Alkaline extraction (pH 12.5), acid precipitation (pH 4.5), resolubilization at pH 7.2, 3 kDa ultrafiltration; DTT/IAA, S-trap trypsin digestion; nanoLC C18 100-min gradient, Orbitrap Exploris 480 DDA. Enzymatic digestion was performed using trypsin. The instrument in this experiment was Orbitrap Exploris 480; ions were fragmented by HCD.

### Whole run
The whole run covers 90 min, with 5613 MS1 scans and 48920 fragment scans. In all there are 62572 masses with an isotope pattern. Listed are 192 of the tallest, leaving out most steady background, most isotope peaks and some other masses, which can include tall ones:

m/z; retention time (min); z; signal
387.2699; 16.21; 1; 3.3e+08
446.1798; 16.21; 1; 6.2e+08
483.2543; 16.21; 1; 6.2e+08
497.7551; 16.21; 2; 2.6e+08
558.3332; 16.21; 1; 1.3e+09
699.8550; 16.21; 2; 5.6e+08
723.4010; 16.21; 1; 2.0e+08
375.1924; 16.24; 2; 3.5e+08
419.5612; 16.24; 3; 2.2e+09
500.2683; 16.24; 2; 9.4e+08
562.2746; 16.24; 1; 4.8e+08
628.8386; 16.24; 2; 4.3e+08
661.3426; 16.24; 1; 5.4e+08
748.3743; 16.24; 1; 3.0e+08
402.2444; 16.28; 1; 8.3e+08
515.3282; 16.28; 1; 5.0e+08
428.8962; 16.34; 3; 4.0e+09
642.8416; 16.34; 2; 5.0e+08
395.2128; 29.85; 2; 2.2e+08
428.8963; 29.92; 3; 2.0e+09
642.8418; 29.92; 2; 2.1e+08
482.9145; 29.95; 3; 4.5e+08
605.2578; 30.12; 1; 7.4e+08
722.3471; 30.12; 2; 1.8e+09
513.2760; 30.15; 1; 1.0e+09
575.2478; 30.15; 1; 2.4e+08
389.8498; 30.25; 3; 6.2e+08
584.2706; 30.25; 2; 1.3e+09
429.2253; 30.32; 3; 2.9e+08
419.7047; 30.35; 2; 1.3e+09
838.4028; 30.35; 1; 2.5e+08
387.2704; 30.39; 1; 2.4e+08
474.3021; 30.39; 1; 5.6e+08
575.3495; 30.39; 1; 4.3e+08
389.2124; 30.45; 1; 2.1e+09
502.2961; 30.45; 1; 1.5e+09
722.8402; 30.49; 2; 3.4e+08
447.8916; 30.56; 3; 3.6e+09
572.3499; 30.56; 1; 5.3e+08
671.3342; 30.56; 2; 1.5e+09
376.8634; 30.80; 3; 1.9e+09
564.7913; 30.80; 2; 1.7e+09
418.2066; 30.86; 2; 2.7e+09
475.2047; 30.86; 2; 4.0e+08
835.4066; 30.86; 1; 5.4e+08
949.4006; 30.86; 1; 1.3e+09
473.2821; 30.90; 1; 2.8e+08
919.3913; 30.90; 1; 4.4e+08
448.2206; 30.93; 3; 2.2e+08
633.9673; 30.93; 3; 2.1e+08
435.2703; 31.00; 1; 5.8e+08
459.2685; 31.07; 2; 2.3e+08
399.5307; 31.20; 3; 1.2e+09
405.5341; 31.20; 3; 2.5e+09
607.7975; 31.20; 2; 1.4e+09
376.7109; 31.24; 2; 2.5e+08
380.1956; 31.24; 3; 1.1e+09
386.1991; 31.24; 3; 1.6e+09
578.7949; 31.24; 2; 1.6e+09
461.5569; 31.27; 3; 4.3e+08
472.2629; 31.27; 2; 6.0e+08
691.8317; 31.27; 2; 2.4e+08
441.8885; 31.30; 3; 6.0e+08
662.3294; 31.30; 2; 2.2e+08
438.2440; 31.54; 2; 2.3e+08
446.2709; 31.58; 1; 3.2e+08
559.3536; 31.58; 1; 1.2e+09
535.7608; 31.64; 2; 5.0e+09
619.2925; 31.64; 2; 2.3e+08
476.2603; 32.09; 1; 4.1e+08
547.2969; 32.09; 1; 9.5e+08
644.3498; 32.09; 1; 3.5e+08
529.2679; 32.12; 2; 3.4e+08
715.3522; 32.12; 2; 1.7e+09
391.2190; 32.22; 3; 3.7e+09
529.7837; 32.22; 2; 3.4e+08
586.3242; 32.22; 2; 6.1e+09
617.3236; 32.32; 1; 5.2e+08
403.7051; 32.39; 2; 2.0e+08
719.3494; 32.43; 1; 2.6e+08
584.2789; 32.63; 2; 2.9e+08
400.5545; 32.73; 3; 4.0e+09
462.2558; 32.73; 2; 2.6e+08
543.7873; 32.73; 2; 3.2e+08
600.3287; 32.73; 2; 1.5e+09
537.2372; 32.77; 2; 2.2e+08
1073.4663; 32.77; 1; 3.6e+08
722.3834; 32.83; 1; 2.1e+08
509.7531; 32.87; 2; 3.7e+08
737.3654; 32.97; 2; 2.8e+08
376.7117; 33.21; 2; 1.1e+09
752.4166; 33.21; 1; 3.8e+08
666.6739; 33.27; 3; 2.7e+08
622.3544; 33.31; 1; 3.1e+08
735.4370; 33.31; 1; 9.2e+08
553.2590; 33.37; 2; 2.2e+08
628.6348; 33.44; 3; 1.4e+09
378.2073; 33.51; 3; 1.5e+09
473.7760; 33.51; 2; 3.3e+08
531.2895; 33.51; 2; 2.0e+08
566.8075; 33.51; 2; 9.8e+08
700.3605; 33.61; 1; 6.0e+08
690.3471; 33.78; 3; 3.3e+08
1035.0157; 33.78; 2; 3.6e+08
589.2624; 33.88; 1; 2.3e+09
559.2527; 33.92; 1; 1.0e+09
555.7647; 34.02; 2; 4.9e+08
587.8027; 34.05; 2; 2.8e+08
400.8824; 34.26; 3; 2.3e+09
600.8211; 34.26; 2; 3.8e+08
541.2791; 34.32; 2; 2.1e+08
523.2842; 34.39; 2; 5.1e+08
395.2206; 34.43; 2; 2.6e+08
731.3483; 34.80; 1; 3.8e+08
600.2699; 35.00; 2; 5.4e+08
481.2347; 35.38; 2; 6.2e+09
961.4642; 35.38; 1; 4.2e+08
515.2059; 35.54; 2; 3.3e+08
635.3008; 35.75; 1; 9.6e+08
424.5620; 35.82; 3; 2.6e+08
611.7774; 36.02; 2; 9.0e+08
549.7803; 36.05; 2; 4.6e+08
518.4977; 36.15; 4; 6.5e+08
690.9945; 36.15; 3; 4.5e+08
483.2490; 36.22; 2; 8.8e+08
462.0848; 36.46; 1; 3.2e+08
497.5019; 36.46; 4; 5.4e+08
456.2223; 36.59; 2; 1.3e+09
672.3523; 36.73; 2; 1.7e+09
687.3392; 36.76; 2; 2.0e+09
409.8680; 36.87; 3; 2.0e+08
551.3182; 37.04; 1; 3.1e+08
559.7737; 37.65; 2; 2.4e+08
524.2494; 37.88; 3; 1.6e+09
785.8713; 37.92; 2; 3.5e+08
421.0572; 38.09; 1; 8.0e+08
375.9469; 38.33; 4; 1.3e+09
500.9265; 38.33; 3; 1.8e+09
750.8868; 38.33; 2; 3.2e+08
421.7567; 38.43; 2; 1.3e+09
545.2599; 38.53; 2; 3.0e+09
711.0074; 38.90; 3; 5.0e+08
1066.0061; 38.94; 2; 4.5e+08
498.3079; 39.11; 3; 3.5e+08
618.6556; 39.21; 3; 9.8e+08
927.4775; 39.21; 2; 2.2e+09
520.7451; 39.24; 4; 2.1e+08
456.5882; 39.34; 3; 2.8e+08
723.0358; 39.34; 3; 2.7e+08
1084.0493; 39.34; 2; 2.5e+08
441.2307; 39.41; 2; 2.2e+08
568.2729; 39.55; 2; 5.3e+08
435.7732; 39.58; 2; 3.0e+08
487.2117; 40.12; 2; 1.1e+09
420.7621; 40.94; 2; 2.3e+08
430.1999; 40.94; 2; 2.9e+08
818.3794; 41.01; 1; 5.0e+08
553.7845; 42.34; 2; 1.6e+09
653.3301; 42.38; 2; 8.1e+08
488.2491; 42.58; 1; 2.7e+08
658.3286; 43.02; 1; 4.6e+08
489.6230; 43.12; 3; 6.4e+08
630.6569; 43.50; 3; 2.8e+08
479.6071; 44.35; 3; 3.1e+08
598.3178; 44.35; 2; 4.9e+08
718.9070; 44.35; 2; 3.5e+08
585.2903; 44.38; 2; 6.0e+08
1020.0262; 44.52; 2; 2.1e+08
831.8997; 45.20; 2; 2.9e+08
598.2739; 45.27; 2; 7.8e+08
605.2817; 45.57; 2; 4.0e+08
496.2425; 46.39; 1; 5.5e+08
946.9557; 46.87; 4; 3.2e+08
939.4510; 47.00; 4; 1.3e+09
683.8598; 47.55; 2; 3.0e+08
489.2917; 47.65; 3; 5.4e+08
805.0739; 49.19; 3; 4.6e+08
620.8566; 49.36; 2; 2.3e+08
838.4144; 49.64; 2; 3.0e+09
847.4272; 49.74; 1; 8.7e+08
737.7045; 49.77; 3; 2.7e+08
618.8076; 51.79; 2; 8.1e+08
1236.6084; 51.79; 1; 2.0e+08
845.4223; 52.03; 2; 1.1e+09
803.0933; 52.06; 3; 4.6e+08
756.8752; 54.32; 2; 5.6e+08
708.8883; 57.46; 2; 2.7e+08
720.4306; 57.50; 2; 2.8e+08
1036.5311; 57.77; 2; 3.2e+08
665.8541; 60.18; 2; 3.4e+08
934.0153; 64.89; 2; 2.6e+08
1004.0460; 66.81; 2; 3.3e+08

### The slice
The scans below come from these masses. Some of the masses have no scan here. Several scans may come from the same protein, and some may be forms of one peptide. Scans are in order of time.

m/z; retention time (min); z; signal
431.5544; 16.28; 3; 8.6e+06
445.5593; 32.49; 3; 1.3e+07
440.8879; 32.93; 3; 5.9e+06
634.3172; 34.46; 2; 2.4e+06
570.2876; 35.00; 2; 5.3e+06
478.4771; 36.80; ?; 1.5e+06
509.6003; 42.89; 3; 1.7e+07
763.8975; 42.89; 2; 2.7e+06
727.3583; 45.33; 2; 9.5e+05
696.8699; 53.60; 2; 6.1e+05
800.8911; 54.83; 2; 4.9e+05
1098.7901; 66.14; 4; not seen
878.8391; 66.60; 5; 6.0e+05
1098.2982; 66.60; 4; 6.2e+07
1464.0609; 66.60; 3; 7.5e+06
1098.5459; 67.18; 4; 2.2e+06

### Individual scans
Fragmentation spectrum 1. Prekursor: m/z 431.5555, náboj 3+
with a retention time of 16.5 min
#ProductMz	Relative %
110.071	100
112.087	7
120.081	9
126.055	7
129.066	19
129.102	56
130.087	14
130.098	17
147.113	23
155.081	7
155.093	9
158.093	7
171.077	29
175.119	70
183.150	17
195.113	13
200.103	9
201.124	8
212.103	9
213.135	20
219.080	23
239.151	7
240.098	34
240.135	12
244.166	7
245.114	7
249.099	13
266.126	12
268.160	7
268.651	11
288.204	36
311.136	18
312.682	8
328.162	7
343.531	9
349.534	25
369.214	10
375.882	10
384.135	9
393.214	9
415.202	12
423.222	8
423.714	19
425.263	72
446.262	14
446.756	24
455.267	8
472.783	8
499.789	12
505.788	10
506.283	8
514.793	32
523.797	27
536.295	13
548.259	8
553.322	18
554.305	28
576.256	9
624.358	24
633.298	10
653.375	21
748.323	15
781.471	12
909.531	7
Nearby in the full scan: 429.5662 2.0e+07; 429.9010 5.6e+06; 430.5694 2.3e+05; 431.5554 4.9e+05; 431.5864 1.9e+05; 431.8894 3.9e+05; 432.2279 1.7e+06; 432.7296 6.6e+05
Candidate: DMHQKVEHIR, probability 0.50; or DMHQKVEHLR, probability 0.50
The I/L forms fit the peaks equally well.
From: Cruciferin (CRUA, P11090) (or a close relative)
Marked peaks (first sequence): 110.071 Imm-H, 112.087 Imm-R-NH3, 158.093 y1-NH3, 175.119 y1, 213.135 y3++, 219.080 a2, 266.126 internal HQ, 268.651 y4-H2O++, 288.204 y2, 349.534 y8+++, 384.135 b3, 393.214 y9+++, 425.263 y3, 446.262 y7-H2O++, 446.756 y7-NH3++, 455.267 y7++, 514.793 y8-H2O++, 523.797 y8++, 536.295 y4-H2O, 554.305 y4, 653.375 y5, 781.471 y6, 909.531 y7

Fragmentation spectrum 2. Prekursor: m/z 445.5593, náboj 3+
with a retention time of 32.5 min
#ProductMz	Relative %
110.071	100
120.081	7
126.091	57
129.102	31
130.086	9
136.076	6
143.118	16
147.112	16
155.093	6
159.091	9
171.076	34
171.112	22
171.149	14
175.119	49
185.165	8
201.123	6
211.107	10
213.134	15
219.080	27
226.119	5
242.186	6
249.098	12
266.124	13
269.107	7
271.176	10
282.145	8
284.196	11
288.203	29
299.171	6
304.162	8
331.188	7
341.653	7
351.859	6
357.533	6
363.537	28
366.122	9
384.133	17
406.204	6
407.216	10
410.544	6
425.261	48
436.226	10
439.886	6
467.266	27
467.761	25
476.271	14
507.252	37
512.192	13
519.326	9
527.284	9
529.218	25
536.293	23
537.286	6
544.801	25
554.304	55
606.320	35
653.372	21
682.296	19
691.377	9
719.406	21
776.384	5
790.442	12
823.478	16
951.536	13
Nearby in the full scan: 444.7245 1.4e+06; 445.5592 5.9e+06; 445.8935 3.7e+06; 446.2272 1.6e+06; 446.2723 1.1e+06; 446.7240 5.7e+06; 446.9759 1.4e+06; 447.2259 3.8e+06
Candidate: DMHQK[Acetyl]VEHIR, probability 0.45; or DMHQK[Acetyl]VEHLR, probability 0.45
The I/L forms fit the peaks equally well.
From: Cruciferin (CRUA, P11090) (or a close relative)
Marked peaks (first sequence): 110.071 Imm-H, 126.091 Imm-K(ac)-NH3, 143.118 Imm-K(ac), 175.119 y1, 213.134 y3++, 219.080 a2, 266.124 internal HQ, 269.107 internal MH, 271.176 y2-NH3, 288.203 y2, 299.171 internal QK[Acetyl], 341.653 b5++, 363.537 y8+++, 366.122 b3-H2O, 384.133 b3, 407.216 y9+++, 425.261 y3, 436.226 internal HQK[Acetyl], 439.886 precursor-NH3+++, 467.266 y7-H2O++, 467.761 y7-NH3++, 476.271 y7++, 512.192 b4, 527.284 internal QK[Acetyl]VE, 536.293 y4-H2O, 544.801 y8++, 554.304 y4, 653.372 y5, 682.296 b5, 823.478 y6, 951.536 y7

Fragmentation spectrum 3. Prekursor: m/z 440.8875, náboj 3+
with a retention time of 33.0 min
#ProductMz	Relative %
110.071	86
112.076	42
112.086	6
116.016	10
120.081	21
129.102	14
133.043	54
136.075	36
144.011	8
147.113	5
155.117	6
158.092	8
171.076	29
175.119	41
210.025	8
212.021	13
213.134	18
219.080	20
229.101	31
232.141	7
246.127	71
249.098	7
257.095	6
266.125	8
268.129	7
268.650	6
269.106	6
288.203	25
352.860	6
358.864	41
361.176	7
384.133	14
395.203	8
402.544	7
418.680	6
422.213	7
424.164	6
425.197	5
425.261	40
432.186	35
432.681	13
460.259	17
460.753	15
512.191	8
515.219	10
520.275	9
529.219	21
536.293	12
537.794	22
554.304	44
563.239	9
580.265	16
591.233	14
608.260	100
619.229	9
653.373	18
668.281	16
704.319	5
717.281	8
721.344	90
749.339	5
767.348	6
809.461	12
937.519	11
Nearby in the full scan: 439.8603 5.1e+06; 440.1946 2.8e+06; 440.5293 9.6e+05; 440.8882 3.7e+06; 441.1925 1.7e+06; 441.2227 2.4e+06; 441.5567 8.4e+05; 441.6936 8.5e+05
Candidate: DMHQK[Formyl]VEHIR, probability 0.45; or DMHQK[Formyl]VEHLR, probability 0.45
The I/L forms fit the peaks equally well.
From: Cruciferin (CRUA, P11090) (or a close relative)
Marked peaks (first sequence): 110.071 Imm-H, 112.086 Imm-R-NH3, 158.092 y1-NH3, 175.119 y1, 213.134 y3++, 219.080 a2, 268.650 y4-H2O++, 288.203 y2, 358.864 y8+++, 384.133 b3, 402.544 y9+++, 422.213 internal HQK[Formyl], 425.261 y3, 460.259 y7-H2O++, 460.753 y7-NH3++, 512.191 b4, 536.293 y4-H2O, 537.794 y8++, 554.304 y4, 653.373 y5, 668.281 b5, 749.339 b6-H2O, 767.348 b6, 809.461 y6, 937.519 y7

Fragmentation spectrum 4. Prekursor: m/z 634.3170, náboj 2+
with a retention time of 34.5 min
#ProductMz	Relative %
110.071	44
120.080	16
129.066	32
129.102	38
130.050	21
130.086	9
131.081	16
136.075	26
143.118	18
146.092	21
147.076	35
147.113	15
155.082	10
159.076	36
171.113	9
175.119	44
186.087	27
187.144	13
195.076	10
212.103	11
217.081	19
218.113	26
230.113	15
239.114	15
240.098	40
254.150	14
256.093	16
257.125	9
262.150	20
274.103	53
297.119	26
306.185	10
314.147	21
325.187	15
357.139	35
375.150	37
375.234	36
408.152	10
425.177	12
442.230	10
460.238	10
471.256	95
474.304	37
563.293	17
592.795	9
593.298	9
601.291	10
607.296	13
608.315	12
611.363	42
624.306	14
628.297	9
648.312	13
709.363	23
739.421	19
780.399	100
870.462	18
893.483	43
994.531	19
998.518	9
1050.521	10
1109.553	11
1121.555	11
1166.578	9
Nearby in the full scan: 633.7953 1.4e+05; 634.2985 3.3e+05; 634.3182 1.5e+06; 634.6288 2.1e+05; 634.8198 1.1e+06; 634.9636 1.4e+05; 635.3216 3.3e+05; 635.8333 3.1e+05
Candidate: TGDTIATHPGVAQ, probability 0.99
From: Cruciferin (CRUA, P11090) (or a close relative)
Marked peaks: 110.071 Imm-H, 129.066 y1-H2O, 130.050 y1-NH3, 131.081 a2, 143.118 internal VA-CO, 147.076 y1, 155.082 internal PG, 159.076 b2, 171.113 internal VA, 217.081 internal DT, 218.113 y2, 239.114 internal TH, 254.150 internal PGV, 256.093 b3-H2O, 274.103 b3, 325.187 internal PGVA, 357.139 b4-H2O, 375.150 b4, 471.256 y5, 608.315 y6, 709.363 y7, 780.399 y8, 893.483 y9, 994.531 y10, 1050.521 b11, 1109.553 y11, 1121.555 b12, 1166.578 y12

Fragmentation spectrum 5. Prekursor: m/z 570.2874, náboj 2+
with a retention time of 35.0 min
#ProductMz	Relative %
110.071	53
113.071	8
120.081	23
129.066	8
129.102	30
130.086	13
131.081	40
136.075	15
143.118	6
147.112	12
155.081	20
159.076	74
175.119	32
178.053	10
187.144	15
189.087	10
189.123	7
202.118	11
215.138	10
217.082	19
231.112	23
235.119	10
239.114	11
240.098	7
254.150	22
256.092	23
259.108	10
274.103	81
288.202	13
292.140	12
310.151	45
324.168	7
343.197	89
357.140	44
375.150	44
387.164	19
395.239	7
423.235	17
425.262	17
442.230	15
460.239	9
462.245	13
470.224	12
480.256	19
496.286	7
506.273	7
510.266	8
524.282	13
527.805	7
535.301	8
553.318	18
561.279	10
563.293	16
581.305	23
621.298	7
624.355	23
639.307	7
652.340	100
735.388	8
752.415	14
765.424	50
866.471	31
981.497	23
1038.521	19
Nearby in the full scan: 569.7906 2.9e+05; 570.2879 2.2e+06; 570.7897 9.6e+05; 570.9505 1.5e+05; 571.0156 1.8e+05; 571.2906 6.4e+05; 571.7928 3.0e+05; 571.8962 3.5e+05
Compared with scan 4, this peptide measures about 128.06 Da lighter. Recurring here: that scan's b2, b3 and b4. Shifted by that mass: that scan's y5 to 343.197 (y4 here), y6 to 480.256 (y5 here), y7 to 581.305 (y6 here), y8 to 652.340 (y7 here), y9 to 765.424 (y8 here).
Candidate: TGDTIATHPGVA, probability 0.99
From: Cruciferin (CRUA, P11090) (or a close relative)
Marked peaks: 110.071 Imm-H, 131.081 a2, 155.081 internal PG, 159.076 b2, 187.144 internal TI-CO, 189.087 internal DT-CO, 189.123 y2, 215.138 internal TI, 217.082 internal DT, 235.119 internal HP, 239.114 internal TH, 254.150 internal PGV, 256.092 b3-H2O, 274.103 b3, 292.140 internal HPG, 310.151 internal ATH, 343.197 y4, 357.140 b4-H2O, 375.150 b4, 423.235 internal IATH, 470.224 b5-H2O, 480.256 y5, 561.279 precursor-H2O++, 563.293 y6-H2O, 581.305 y6, 652.340 y7, 765.424 y8, 866.471 y9, 981.497 y10, 1038.521 y11

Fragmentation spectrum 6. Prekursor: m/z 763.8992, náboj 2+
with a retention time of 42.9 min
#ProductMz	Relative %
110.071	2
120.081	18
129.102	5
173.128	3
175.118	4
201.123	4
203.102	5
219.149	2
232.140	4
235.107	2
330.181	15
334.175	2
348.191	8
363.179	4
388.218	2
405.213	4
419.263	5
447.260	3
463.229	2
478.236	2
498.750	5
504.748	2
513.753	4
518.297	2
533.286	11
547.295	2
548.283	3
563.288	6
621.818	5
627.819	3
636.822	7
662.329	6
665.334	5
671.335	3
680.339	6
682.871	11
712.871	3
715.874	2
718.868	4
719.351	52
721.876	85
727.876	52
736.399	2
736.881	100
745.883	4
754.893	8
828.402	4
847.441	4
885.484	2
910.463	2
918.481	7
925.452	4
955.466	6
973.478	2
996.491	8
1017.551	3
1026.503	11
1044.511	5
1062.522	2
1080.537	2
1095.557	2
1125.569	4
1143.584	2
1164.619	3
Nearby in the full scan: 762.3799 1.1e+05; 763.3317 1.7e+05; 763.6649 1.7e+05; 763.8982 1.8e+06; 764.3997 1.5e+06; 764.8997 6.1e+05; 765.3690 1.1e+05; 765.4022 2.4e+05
Candidate: LSFVAK[Hex]GEGLMGR, probability 0.60
From: Cruciferin (CRUA, P11090) (or a close relative), if the peptide is right
Marked peaks: 120.081 Imm-F, 173.128 a2, 175.118 y1, 201.123 b2, 232.140 y2, 330.181 b3-H2O, 334.175 internal SFV, 348.191 b3, 363.179 y3, 405.213 internal SFVA, 419.263 a4, 447.260 b4, 518.297 b5, 533.286 y5, 662.329 y6, 719.351 y7, 754.893 precursor-H2O++, 1062.522 y9-H2O, 1080.537 y9, 1164.619 b10

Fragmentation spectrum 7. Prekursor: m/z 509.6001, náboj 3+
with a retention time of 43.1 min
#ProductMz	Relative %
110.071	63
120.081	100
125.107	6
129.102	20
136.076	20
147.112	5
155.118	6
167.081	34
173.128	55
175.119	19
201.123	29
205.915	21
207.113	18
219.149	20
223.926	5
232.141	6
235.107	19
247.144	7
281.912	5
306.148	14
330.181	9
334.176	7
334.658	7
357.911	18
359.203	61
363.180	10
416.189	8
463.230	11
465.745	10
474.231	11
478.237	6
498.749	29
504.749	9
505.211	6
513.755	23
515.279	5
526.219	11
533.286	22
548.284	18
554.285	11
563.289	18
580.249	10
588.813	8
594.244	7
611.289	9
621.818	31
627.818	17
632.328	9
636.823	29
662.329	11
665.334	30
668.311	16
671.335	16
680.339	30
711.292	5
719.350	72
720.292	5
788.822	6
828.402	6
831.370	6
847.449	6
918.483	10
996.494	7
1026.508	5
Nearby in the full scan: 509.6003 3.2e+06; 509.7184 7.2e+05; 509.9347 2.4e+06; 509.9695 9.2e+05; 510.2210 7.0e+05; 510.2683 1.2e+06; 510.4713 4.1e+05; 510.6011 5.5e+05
Candidate: none found

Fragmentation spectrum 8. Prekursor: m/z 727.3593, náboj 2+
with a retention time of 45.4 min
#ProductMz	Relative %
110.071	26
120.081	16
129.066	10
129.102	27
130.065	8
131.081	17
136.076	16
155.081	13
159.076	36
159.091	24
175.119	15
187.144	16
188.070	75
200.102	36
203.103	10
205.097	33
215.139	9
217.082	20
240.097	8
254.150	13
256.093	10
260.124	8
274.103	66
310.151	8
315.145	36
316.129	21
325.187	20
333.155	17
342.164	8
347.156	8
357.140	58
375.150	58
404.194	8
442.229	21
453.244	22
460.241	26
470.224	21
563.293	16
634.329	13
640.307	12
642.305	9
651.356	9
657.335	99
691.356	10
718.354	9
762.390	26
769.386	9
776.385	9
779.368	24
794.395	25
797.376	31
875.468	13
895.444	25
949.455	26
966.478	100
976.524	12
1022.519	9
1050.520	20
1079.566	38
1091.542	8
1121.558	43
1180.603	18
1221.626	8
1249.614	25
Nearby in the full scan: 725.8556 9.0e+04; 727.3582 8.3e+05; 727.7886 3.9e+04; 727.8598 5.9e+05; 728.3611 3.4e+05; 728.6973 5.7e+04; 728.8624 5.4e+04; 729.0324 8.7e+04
Relative to scan 4, this peptide measures about 186.08 Da heavier. Shared peaks include that scan's b2, b3, b4, b11 and b12. Moved by the same mass: scan 4's y1 to 333.155 (y2 here), y2 to 404.194 (y3 here), y5 to 657.335 (y6 here), y6 to 794.395 (y7 here), y7 to 895.444 (y8 here).
Candidate: TGDTIATHPGVAQW, probability 0.99
From: Cruciferin (CRUA, P11090) (or a close relative)
Marked peaks: 110.071 Imm-H, 131.081 a2, 155.081 internal PG, 159.076 b2, 159.091 Imm-W, 187.144 internal TI-CO, 200.102 internal AQ, 205.097 y1, 215.139 internal TI, 217.082 internal DT, 254.150 internal PGV, 256.093 b3-H2O, 274.103 b3, 310.151 internal ATH, 315.145 y2-H2O, 316.129 y2-NH3, 325.187 internal PGVA, 333.155 y2, 347.156 a4, 357.140 b4-H2O, 375.150 b4, 404.194 y3, 453.244 internal PGVAQ, 470.224 b5-H2O, 640.307 y6-NH3, 642.305 b7-H2O, 657.335 y6, 718.354 precursor-H2O++, 769.386 a8, 779.368 b8-H2O, 794.395 y7, 797.376 b8, 895.444 y8, 949.455 y9-NH3, 966.478 y9, 1022.519 a11, 1050.520 b11, 1079.566 y10, 1121.558 b12, 1180.603 y11, 1221.626 a13, 1249.614 b13

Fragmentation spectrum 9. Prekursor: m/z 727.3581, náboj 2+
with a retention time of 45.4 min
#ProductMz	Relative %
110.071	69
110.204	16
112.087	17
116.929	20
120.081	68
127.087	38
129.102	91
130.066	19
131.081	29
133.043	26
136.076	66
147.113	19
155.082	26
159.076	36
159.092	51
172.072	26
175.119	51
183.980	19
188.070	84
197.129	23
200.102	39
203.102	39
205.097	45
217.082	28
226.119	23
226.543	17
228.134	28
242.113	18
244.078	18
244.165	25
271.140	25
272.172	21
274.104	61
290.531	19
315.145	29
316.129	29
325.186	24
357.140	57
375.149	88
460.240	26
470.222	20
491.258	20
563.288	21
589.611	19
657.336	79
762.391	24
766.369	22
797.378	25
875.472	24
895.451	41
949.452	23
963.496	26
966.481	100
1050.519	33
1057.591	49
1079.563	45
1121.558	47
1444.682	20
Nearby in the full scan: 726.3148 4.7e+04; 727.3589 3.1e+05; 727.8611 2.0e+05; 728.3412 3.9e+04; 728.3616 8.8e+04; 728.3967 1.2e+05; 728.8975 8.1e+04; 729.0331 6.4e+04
Same precursor as scan 8 and at about the same time. Shared peaks include that scan's b4, b8, b11, b12, y1, y6, y9 and y10.
Candidate: TGDTIATHPGVAQW, probability 0.99
From: Cruciferin (CRUA, P11090) (or a close relative)
Marked peaks: 110.071 Imm-H, 127.087 internal PG-CO, 131.081 a2, 155.082 internal PG, 159.076 b2, 159.092 Imm-W, 200.102 internal AQ, 205.097 y1, 217.082 internal DT, 228.134 internal GVA, 274.104 b3, 315.145 y2-H2O, 316.129 y2-NH3, 325.186 internal PGVA, 357.140 b4-H2O, 375.149 b4, 470.222 b5-H2O, 657.336 y6, 797.378 b8, 949.452 y9-NH3, 966.481 y9, 1050.519 b11, 1079.563 y10, 1121.558 b12

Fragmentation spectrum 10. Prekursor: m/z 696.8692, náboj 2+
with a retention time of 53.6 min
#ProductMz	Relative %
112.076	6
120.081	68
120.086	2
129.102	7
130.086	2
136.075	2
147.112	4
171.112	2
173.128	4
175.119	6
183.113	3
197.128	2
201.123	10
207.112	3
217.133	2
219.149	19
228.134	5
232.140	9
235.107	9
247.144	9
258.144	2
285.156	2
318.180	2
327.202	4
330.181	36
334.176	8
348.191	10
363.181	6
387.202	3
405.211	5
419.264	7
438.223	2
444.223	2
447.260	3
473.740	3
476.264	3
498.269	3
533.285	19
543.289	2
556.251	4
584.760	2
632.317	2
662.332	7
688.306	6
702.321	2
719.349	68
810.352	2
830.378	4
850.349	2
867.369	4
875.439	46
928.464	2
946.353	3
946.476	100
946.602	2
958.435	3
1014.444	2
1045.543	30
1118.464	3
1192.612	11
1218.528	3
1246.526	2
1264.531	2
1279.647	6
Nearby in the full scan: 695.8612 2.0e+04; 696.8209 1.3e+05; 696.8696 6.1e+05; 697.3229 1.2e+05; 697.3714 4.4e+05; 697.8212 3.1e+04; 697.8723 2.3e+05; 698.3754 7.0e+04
Candidate: LSFVAK[Formyl]GEGLMGR, probability 0.90
From: Cruciferin (CRUA, P11090) (or a close relative)
Marked peaks: 120.081 Imm-F, 171.112 internal VA, 173.128 a2, 175.119 y1, 183.113 b2-H2O, 201.123 b2, 207.112 internal SF-CO, 219.149 internal FV-CO, 228.134 internal AK[Formyl], 232.140 y2, 235.107 internal SF, 247.144 internal FV, 285.156 internal AK[Formyl]G, 318.180 internal FVA, 327.202 internal VAK[Formyl], 330.181 b3-H2O, 334.176 internal SFV, 348.191 b3, 363.181 y3, 405.211 internal SFVA, 419.264 a4, 438.223 y8++, 447.260 b4, 473.740 y9++, 476.264 y4, 533.285 y5, 662.332 y6, 702.321 y7-NH3, 719.349 y7, 875.439 y8, 928.464 y9-H2O, 946.476 y9, 1045.543 y10, 1192.612 y11, 1279.647 y12

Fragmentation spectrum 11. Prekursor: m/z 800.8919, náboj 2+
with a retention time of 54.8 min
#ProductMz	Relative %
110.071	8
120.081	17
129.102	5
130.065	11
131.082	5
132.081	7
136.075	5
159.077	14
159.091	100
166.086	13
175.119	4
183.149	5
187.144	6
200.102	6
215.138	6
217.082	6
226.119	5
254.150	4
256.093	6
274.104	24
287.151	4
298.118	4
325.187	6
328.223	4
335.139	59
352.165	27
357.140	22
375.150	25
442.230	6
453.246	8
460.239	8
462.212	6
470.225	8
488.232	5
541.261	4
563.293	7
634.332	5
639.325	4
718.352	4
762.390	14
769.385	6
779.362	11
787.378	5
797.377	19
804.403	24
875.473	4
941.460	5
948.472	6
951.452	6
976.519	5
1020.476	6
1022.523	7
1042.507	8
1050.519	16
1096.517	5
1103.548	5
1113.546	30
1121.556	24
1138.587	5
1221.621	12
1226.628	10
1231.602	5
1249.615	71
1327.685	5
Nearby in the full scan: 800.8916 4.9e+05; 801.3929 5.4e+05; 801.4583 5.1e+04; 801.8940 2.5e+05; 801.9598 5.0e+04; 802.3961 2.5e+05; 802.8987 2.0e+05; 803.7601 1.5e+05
Relative to scan 8, this peptide measures about 147.07 Da heavier. Shared peaks include that scan's b2, b3, b4, b8, b11, b12 and b13. Shifted by that mass: that scan's y1 to 352.165 (y2 here), y6 to 804.403 (y7 here), y7 to 941.460 (y8 here), y8 to 1042.507 (y9 here), y9 to 1113.546 (y10 here).
Candidate: TGDTIATHPGVAQWF, probability 0.99
From: Cruciferin (CRUA, P11090) (or a close relative)
Marked peaks: 110.071 Imm-H, 120.081 Imm-F, 131.082 a2, 159.077 b2, 159.091 Imm-W, 166.086 y1, 187.144 internal TI-CO, 200.102 internal AQ, 215.138 internal TI, 217.082 internal DT, 254.150 internal PGV, 256.093 b3-H2O, 274.104 b3, 325.187 internal PGVA, 352.165 y2, 357.140 b4-H2O, 375.150 b4, 453.246 internal PGVAQ, 460.239 a5, 462.212 y3-H2O, 470.225 b5-H2O, 488.232 b5, 541.261 b6-H2O, 639.325 internal PGVAQW, 718.352 b14++, 769.385 a8, 779.362 b8-H2O, 787.378 y7-NH3, 797.377 b8, 804.403 y7, 941.460 y8, 951.452 b10, 1022.523 a11, 1042.507 y9, 1050.519 b11, 1096.517 y10-NH3, 1103.548 b12-H2O, 1113.546 y10, 1121.556 b12, 1221.621 a13, 1226.628 y11, 1231.602 b13-H2O, 1249.615 b13, 1327.685 y12

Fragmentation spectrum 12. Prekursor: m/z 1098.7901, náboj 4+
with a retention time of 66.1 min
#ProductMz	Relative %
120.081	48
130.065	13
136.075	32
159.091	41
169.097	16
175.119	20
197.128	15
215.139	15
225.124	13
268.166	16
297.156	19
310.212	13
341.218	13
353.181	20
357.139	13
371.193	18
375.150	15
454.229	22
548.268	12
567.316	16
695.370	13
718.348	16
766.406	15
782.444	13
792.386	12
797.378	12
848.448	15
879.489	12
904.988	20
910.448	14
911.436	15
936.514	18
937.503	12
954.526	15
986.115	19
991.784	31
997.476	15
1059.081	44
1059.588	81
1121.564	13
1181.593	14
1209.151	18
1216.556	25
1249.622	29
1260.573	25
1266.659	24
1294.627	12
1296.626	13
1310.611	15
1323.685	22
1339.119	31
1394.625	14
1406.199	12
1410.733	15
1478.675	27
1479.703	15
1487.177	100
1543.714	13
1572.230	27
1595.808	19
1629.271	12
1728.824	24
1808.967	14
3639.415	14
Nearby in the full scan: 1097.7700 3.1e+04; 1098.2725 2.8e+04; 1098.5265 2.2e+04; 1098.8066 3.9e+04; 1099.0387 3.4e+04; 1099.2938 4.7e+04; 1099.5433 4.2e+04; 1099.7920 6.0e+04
Candidate: TGDTIATHPGVAQWFYNDGN[Deamidated]QPLVIVSVLDLASHQNQLDR as its M+1 isotope, probability 0.45; or TGDTIATHPGVAQWFYN[Deamidated]DGN[Deamidated]QPLVIVSVLDLASHQNQLDR, probability 0.25; or TGDTIATHPGVAQWFYN[Deamidated]DGNQ[Deamidated]PLVIVSVLDLASHQNQLDR, probability 0.10
From: Cruciferin (CRUA, P11090) (or a close relative), if the peptide is right
Marked peaks (first sequence): 120.081 Imm-F, 136.075 Imm-Y, 159.091 Imm-W, 175.119 y1, 310.212 internal PLV, 357.139 b4-H2O, 375.150 b4, 454.229 internal N[Deamidated]QPL, 718.348 b14++, 797.378 b8, 910.448 y7, 997.476 y8, 1059.081 y19++, 1059.588 y19++ M+1, 1121.564 b12, 1181.593 y10, 1209.151 y22++, 1249.622 b13, 1266.659 y23++, 1296.626 y11, 1323.685 y24++, 1595.808 y14, 1728.824 b16-NH3

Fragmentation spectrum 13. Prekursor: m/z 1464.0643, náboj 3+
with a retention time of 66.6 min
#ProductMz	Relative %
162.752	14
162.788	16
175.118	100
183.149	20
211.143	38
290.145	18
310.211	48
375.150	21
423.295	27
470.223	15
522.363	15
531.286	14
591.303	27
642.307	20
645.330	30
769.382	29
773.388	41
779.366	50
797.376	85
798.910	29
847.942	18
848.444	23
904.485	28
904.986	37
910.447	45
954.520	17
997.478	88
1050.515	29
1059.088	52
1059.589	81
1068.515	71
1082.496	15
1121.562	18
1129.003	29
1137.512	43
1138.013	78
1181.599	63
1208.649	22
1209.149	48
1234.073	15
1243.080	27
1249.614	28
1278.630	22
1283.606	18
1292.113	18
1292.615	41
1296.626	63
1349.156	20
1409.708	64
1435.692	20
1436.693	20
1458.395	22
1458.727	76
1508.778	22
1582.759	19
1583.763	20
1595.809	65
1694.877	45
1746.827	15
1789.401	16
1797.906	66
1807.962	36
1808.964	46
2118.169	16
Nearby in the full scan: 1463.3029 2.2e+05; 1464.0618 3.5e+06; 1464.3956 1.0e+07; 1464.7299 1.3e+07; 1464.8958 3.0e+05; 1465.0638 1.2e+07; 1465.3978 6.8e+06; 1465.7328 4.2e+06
Relative to scan 11, this peptide measures about 2789.40 Da heavier. Recurring here: scan 11's b4, b8, b11, b12 and b13.
Candidate: TGDTIATHPGVAQWFYNDGNQPLVIVSVLDLASHQNQLDR, probability 0.99
From: Cruciferin (CRUA, P11090) (or a close relative)
Marked peaks: 175.118 y1, 183.149 internal PL-CO, 211.143 internal PL, 290.145 y2, 310.211 internal PLV, 375.150 b4, 423.295 internal PLVI, 470.223 b5-H2O, 522.363 internal PLVIV, 531.286 y4, 591.303 y10++, 642.307 b7-H2O, 645.330 y5, 769.382 a8, 773.388 y6, 779.366 b8-H2O, 797.376 b8, 847.942 y15++, 848.444 y15++ M+1, 904.485 y16++, 904.986 y16++ M+1, 910.447 y7, 997.478 y8, 1050.515 b11, 1059.088 y19++, 1059.589 y19++ M+1, 1068.515 y9, 1121.562 b12, 1129.003 b21-NH3++, 1137.512 b21++, 1138.013 b21++ M+1, 1181.599 y10, 1208.649 y22++, 1209.149 y22++ M+1, 1234.073 b23-NH3++, 1249.614 b13, 1283.606 b24-NH3++, 1292.113 b24++, 1292.615 b24++ M+1, 1296.626 y11, 1409.708 y12, 1435.692 b14, 1436.693 b14 M+1, 1458.395 precursor-NH3+++, 1458.727 precursor-NH3+++ M+1, 1508.778 y13, 1582.759 b15, 1583.763 b15 M+1, 1595.809 y14, 1694.877 y15, 1807.962 y16, 1808.964 y16 M+1

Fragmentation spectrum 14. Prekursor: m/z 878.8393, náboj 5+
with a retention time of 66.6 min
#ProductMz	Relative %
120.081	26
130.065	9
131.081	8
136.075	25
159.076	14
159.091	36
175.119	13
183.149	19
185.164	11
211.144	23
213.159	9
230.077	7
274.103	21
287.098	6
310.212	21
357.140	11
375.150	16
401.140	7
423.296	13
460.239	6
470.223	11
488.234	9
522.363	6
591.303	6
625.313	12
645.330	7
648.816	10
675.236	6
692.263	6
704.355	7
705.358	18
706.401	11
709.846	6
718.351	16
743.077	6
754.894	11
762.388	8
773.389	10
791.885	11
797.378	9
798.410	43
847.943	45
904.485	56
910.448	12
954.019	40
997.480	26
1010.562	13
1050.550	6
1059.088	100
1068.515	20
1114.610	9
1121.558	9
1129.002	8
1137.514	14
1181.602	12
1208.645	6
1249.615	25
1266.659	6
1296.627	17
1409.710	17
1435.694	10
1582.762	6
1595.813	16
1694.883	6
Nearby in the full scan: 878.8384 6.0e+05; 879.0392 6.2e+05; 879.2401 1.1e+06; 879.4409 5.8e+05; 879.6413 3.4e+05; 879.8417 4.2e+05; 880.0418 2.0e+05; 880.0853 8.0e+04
The same neutral mass as scan 13, at another charge and at about the same time. The peaks in common include scan 13's y11, y12, y14, y15, y15++, y16++, y19++ and y22++.
Candidate: TGDTIATHPGVAQWFYNDGNQPLVIVSVLDLASHQNQLDR, probability 0.99
From: Cruciferin (CRUA, P11090) (or a close relative)
Marked peaks: 120.081 Imm-F, 131.081 a2, 136.075 Imm-Y, 159.076 b2, 159.091 Imm-W, 175.119 y1, 183.149 internal PL-CO, 185.164 internal LV-CO, 211.144 internal PL, 213.159 internal LV, 230.077 internal ND, 274.103 b3, 287.098 internal NDG, 310.212 internal PLV, 357.140 b4-H2O, 375.150 b4, 401.140 internal NDGN, 423.296 internal PLVI, 460.239 a5, 470.223 b5-H2O, 488.234 b5, 522.363 internal PLVIV, 591.303 y10++, 625.313 b13++, 645.330 y5, 648.816 y11++, 705.358 y12++, 706.401 y19+++, 718.351 b14++, 754.894 y13++, 773.389 y6, 791.885 b15++, 797.378 b8, 798.410 y14++, 847.943 y15++, 904.485 y16++, 910.448 y7, 954.019 y17++, 997.480 y8, 1010.562 y18++, 1059.088 y19++, 1068.515 y9, 1114.610 y20-NH3++, 1121.558 b12, 1129.002 b21-NH3++, 1137.514 b21++, 1181.602 y10, 1208.645 y22++, 1249.615 b13, 1296.627 y11, 1409.710 y12, 1435.694 b14, 1582.762 b15, 1595.813 y14, 1694.883 y15

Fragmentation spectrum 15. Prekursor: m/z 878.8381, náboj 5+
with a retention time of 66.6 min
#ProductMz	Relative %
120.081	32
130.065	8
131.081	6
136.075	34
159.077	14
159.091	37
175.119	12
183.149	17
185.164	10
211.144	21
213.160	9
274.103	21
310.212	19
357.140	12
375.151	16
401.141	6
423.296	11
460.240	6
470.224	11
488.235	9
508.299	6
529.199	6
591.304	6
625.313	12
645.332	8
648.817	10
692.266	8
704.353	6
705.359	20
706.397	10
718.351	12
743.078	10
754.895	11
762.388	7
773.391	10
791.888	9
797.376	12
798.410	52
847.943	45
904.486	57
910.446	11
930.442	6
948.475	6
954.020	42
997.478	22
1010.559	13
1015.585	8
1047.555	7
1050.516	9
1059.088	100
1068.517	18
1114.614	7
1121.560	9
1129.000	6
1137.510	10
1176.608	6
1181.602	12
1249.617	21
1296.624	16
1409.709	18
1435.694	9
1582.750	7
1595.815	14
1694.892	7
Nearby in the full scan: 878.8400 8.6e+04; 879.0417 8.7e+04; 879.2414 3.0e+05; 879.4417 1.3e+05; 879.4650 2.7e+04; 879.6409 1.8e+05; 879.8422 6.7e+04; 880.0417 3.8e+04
Same precursor as scan 14 and at about the same time. Recurring here: scan 14's y14++, y15, y15++, y16++, y17++, y18++, y19++ and y19+++.
Candidate: TGDTIATHPGVAQWFYNDGNQPLVIVSVLDLASHQNQLDR, probability 0.99
From: Cruciferin (CRUA, P11090) (or a close relative)
Marked peaks: 120.081 Imm-F, 131.081 a2, 136.075 Imm-Y, 159.077 b2, 159.091 Imm-W, 175.119 y1, 183.149 internal PL-CO, 185.164 internal LV-CO, 211.144 internal PL, 213.160 internal LV, 274.103 b3, 310.212 internal PLV, 357.140 b4-H2O, 375.151 b4, 401.141 internal NDGN, 423.296 internal PLVI, 460.240 a5, 470.224 b5-H2O, 488.235 b5, 591.304 y10++, 625.313 b13++, 645.332 y5, 648.817 y11++, 705.359 y12++, 706.397 y19+++, 718.351 b14++, 754.895 y13++, 773.391 y6, 791.888 b15++, 797.376 b8, 798.410 y14++, 847.943 y15++, 904.486 y16++, 910.446 y7, 930.442 b17++, 954.020 y17++, 997.478 y8, 1010.559 y18++, 1050.516 b11, 1059.088 y19++, 1068.517 y9, 1114.614 y20-NH3++, 1121.560 b12, 1129.000 b21-NH3++, 1137.510 b21++, 1181.602 y10, 1249.617 b13, 1296.624 y11, 1409.709 y12, 1435.694 b14, 1582.750 b15, 1595.815 y14, 1694.892 y15

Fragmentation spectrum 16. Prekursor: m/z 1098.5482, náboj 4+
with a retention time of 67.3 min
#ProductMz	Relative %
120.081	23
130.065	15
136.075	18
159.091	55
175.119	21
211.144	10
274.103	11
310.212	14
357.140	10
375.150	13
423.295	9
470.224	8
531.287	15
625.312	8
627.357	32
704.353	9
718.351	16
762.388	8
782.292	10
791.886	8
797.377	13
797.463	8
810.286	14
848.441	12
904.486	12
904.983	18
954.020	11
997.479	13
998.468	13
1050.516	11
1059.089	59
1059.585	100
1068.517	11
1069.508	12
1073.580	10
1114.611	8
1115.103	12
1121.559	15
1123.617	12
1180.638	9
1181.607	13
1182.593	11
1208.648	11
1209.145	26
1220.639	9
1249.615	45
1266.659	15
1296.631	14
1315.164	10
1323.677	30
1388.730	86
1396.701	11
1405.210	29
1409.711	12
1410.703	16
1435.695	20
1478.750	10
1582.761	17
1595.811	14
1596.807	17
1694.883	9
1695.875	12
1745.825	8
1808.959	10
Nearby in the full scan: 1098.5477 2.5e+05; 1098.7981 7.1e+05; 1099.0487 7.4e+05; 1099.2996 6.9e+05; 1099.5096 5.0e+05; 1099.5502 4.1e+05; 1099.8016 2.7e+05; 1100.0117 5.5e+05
Candidate: TGDTIATHPGVAQWFYNDGNQ[Deamidated]PLVIVSVLDLASHQNQLDR, probability 0.50; or TGDTIATHPGVAQWFYNDGN[Deamidated]QPLVIVSVLDLASHQNQLDR, probability 0.30
Localization is not certain.
From: Cruciferin (CRUA, P11090) (or a close relative), if the peptide is right
Marked peaks (first sequence): 120.081 Imm-F, 136.075 Imm-Y, 159.091 Imm-W, 175.119 y1, 211.144 internal PL, 274.103 b3, 310.212 internal PLV, 357.140 b4-H2O, 375.150 b4, 423.295 internal PLVI, 470.224 b5-H2O, 531.287 y4, 625.312 b13++, 718.351 b14++, 791.886 b15++, 797.377 b8, 904.486 y16++, 904.983 y16++ M+1, 954.020 y17++, 997.479 y8, 1050.516 b11, 1059.089 y19++, 1059.585 y19++ M+1, 1068.517 y9, 1114.611 y20-H2O++, 1115.103 y20-NH3++, 1121.559 b12, 1123.617 y20++, 1180.638 y21++, 1181.607 y10, 1209.145 y22++, 1249.615 b13, 1266.659 y23++, 1296.631 y11, 1315.164 y24-NH3++, 1323.677 y24++, 1396.701 y25-NH3++, 1405.210 y25++, 1409.711 y12, 1410.703 y12 M+1, 1435.695 b14, 1478.750 y26++, 1582.761 b15, 1595.811 y14, 1596.807 y14 M+1, 1694.883 y15, 1695.875 y15 M+1, 1745.825 b16

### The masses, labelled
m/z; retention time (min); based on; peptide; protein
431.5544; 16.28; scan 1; DMHQKVEHIR (I or L uncertain); CRUA (or a close relative)
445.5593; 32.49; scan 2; DMHQK[Acetyl]VEHIR (I or L uncertain); CRUA (or a close relative)
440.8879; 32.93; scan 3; DMHQK[Formyl]VEHIR (I or L uncertain); CRUA (or a close relative)
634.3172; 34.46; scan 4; TGDTIATHPGVAQ; CRUA (or a close relative)
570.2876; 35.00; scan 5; TGDTIATHPGVA; CRUA (or a close relative)
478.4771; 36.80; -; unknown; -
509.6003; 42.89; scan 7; unknown; -
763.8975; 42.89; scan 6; LSFVAK[Hex]GEGLMGR (uncertain); CRUA (or a close relative), if the peptide is right
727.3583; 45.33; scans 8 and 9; TGDTIATHPGVAQW; CRUA (or a close relative)
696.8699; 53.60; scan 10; LSFVAK[Formyl]GEGLMGR; CRUA (or a close relative)
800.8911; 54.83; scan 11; TGDTIATHPGVAQWF; CRUA (or a close relative)
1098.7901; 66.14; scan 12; TGDTIATHPGVAQWFYNDGN[Deamidated]QPLVIVSVLDLASHQNQLDR as its M+1 isotope (only a guess); CRUA (or a close relative), if the peptide is right
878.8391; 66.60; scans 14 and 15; TGDTIATHPGVAQWFYNDGNQPLVIVSVLDLASHQNQLDR; CRUA (or a close relative)
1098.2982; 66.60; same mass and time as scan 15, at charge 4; TGDTIATHPGVAQWFYNDGNQPLVIVSVLDLASHQNQLDR; CRUA (or a close relative)
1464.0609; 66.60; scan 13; TGDTIATHPGVAQWFYNDGNQPLVIVSVLDLASHQNQLDR; CRUA (or a close relative)
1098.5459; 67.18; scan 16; TGDTIATHPGVAQWFYNDGNQ[Deamidated]PLVIVSVLDLASHQNQLDR (only a guess); CRUA (or a close relative), if the peptide is right

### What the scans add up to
- Scans 1, 2, 3, 4, 5, 8, 9, 10, 11, 13, 14 and 15: 7 peptides of Cruciferin (CRUA, P11090). These scans cover residues 89-101 and 163-212 of its 488 residues. Each could also come from a close relative. Scans 6, 12 and 16 may belong here too.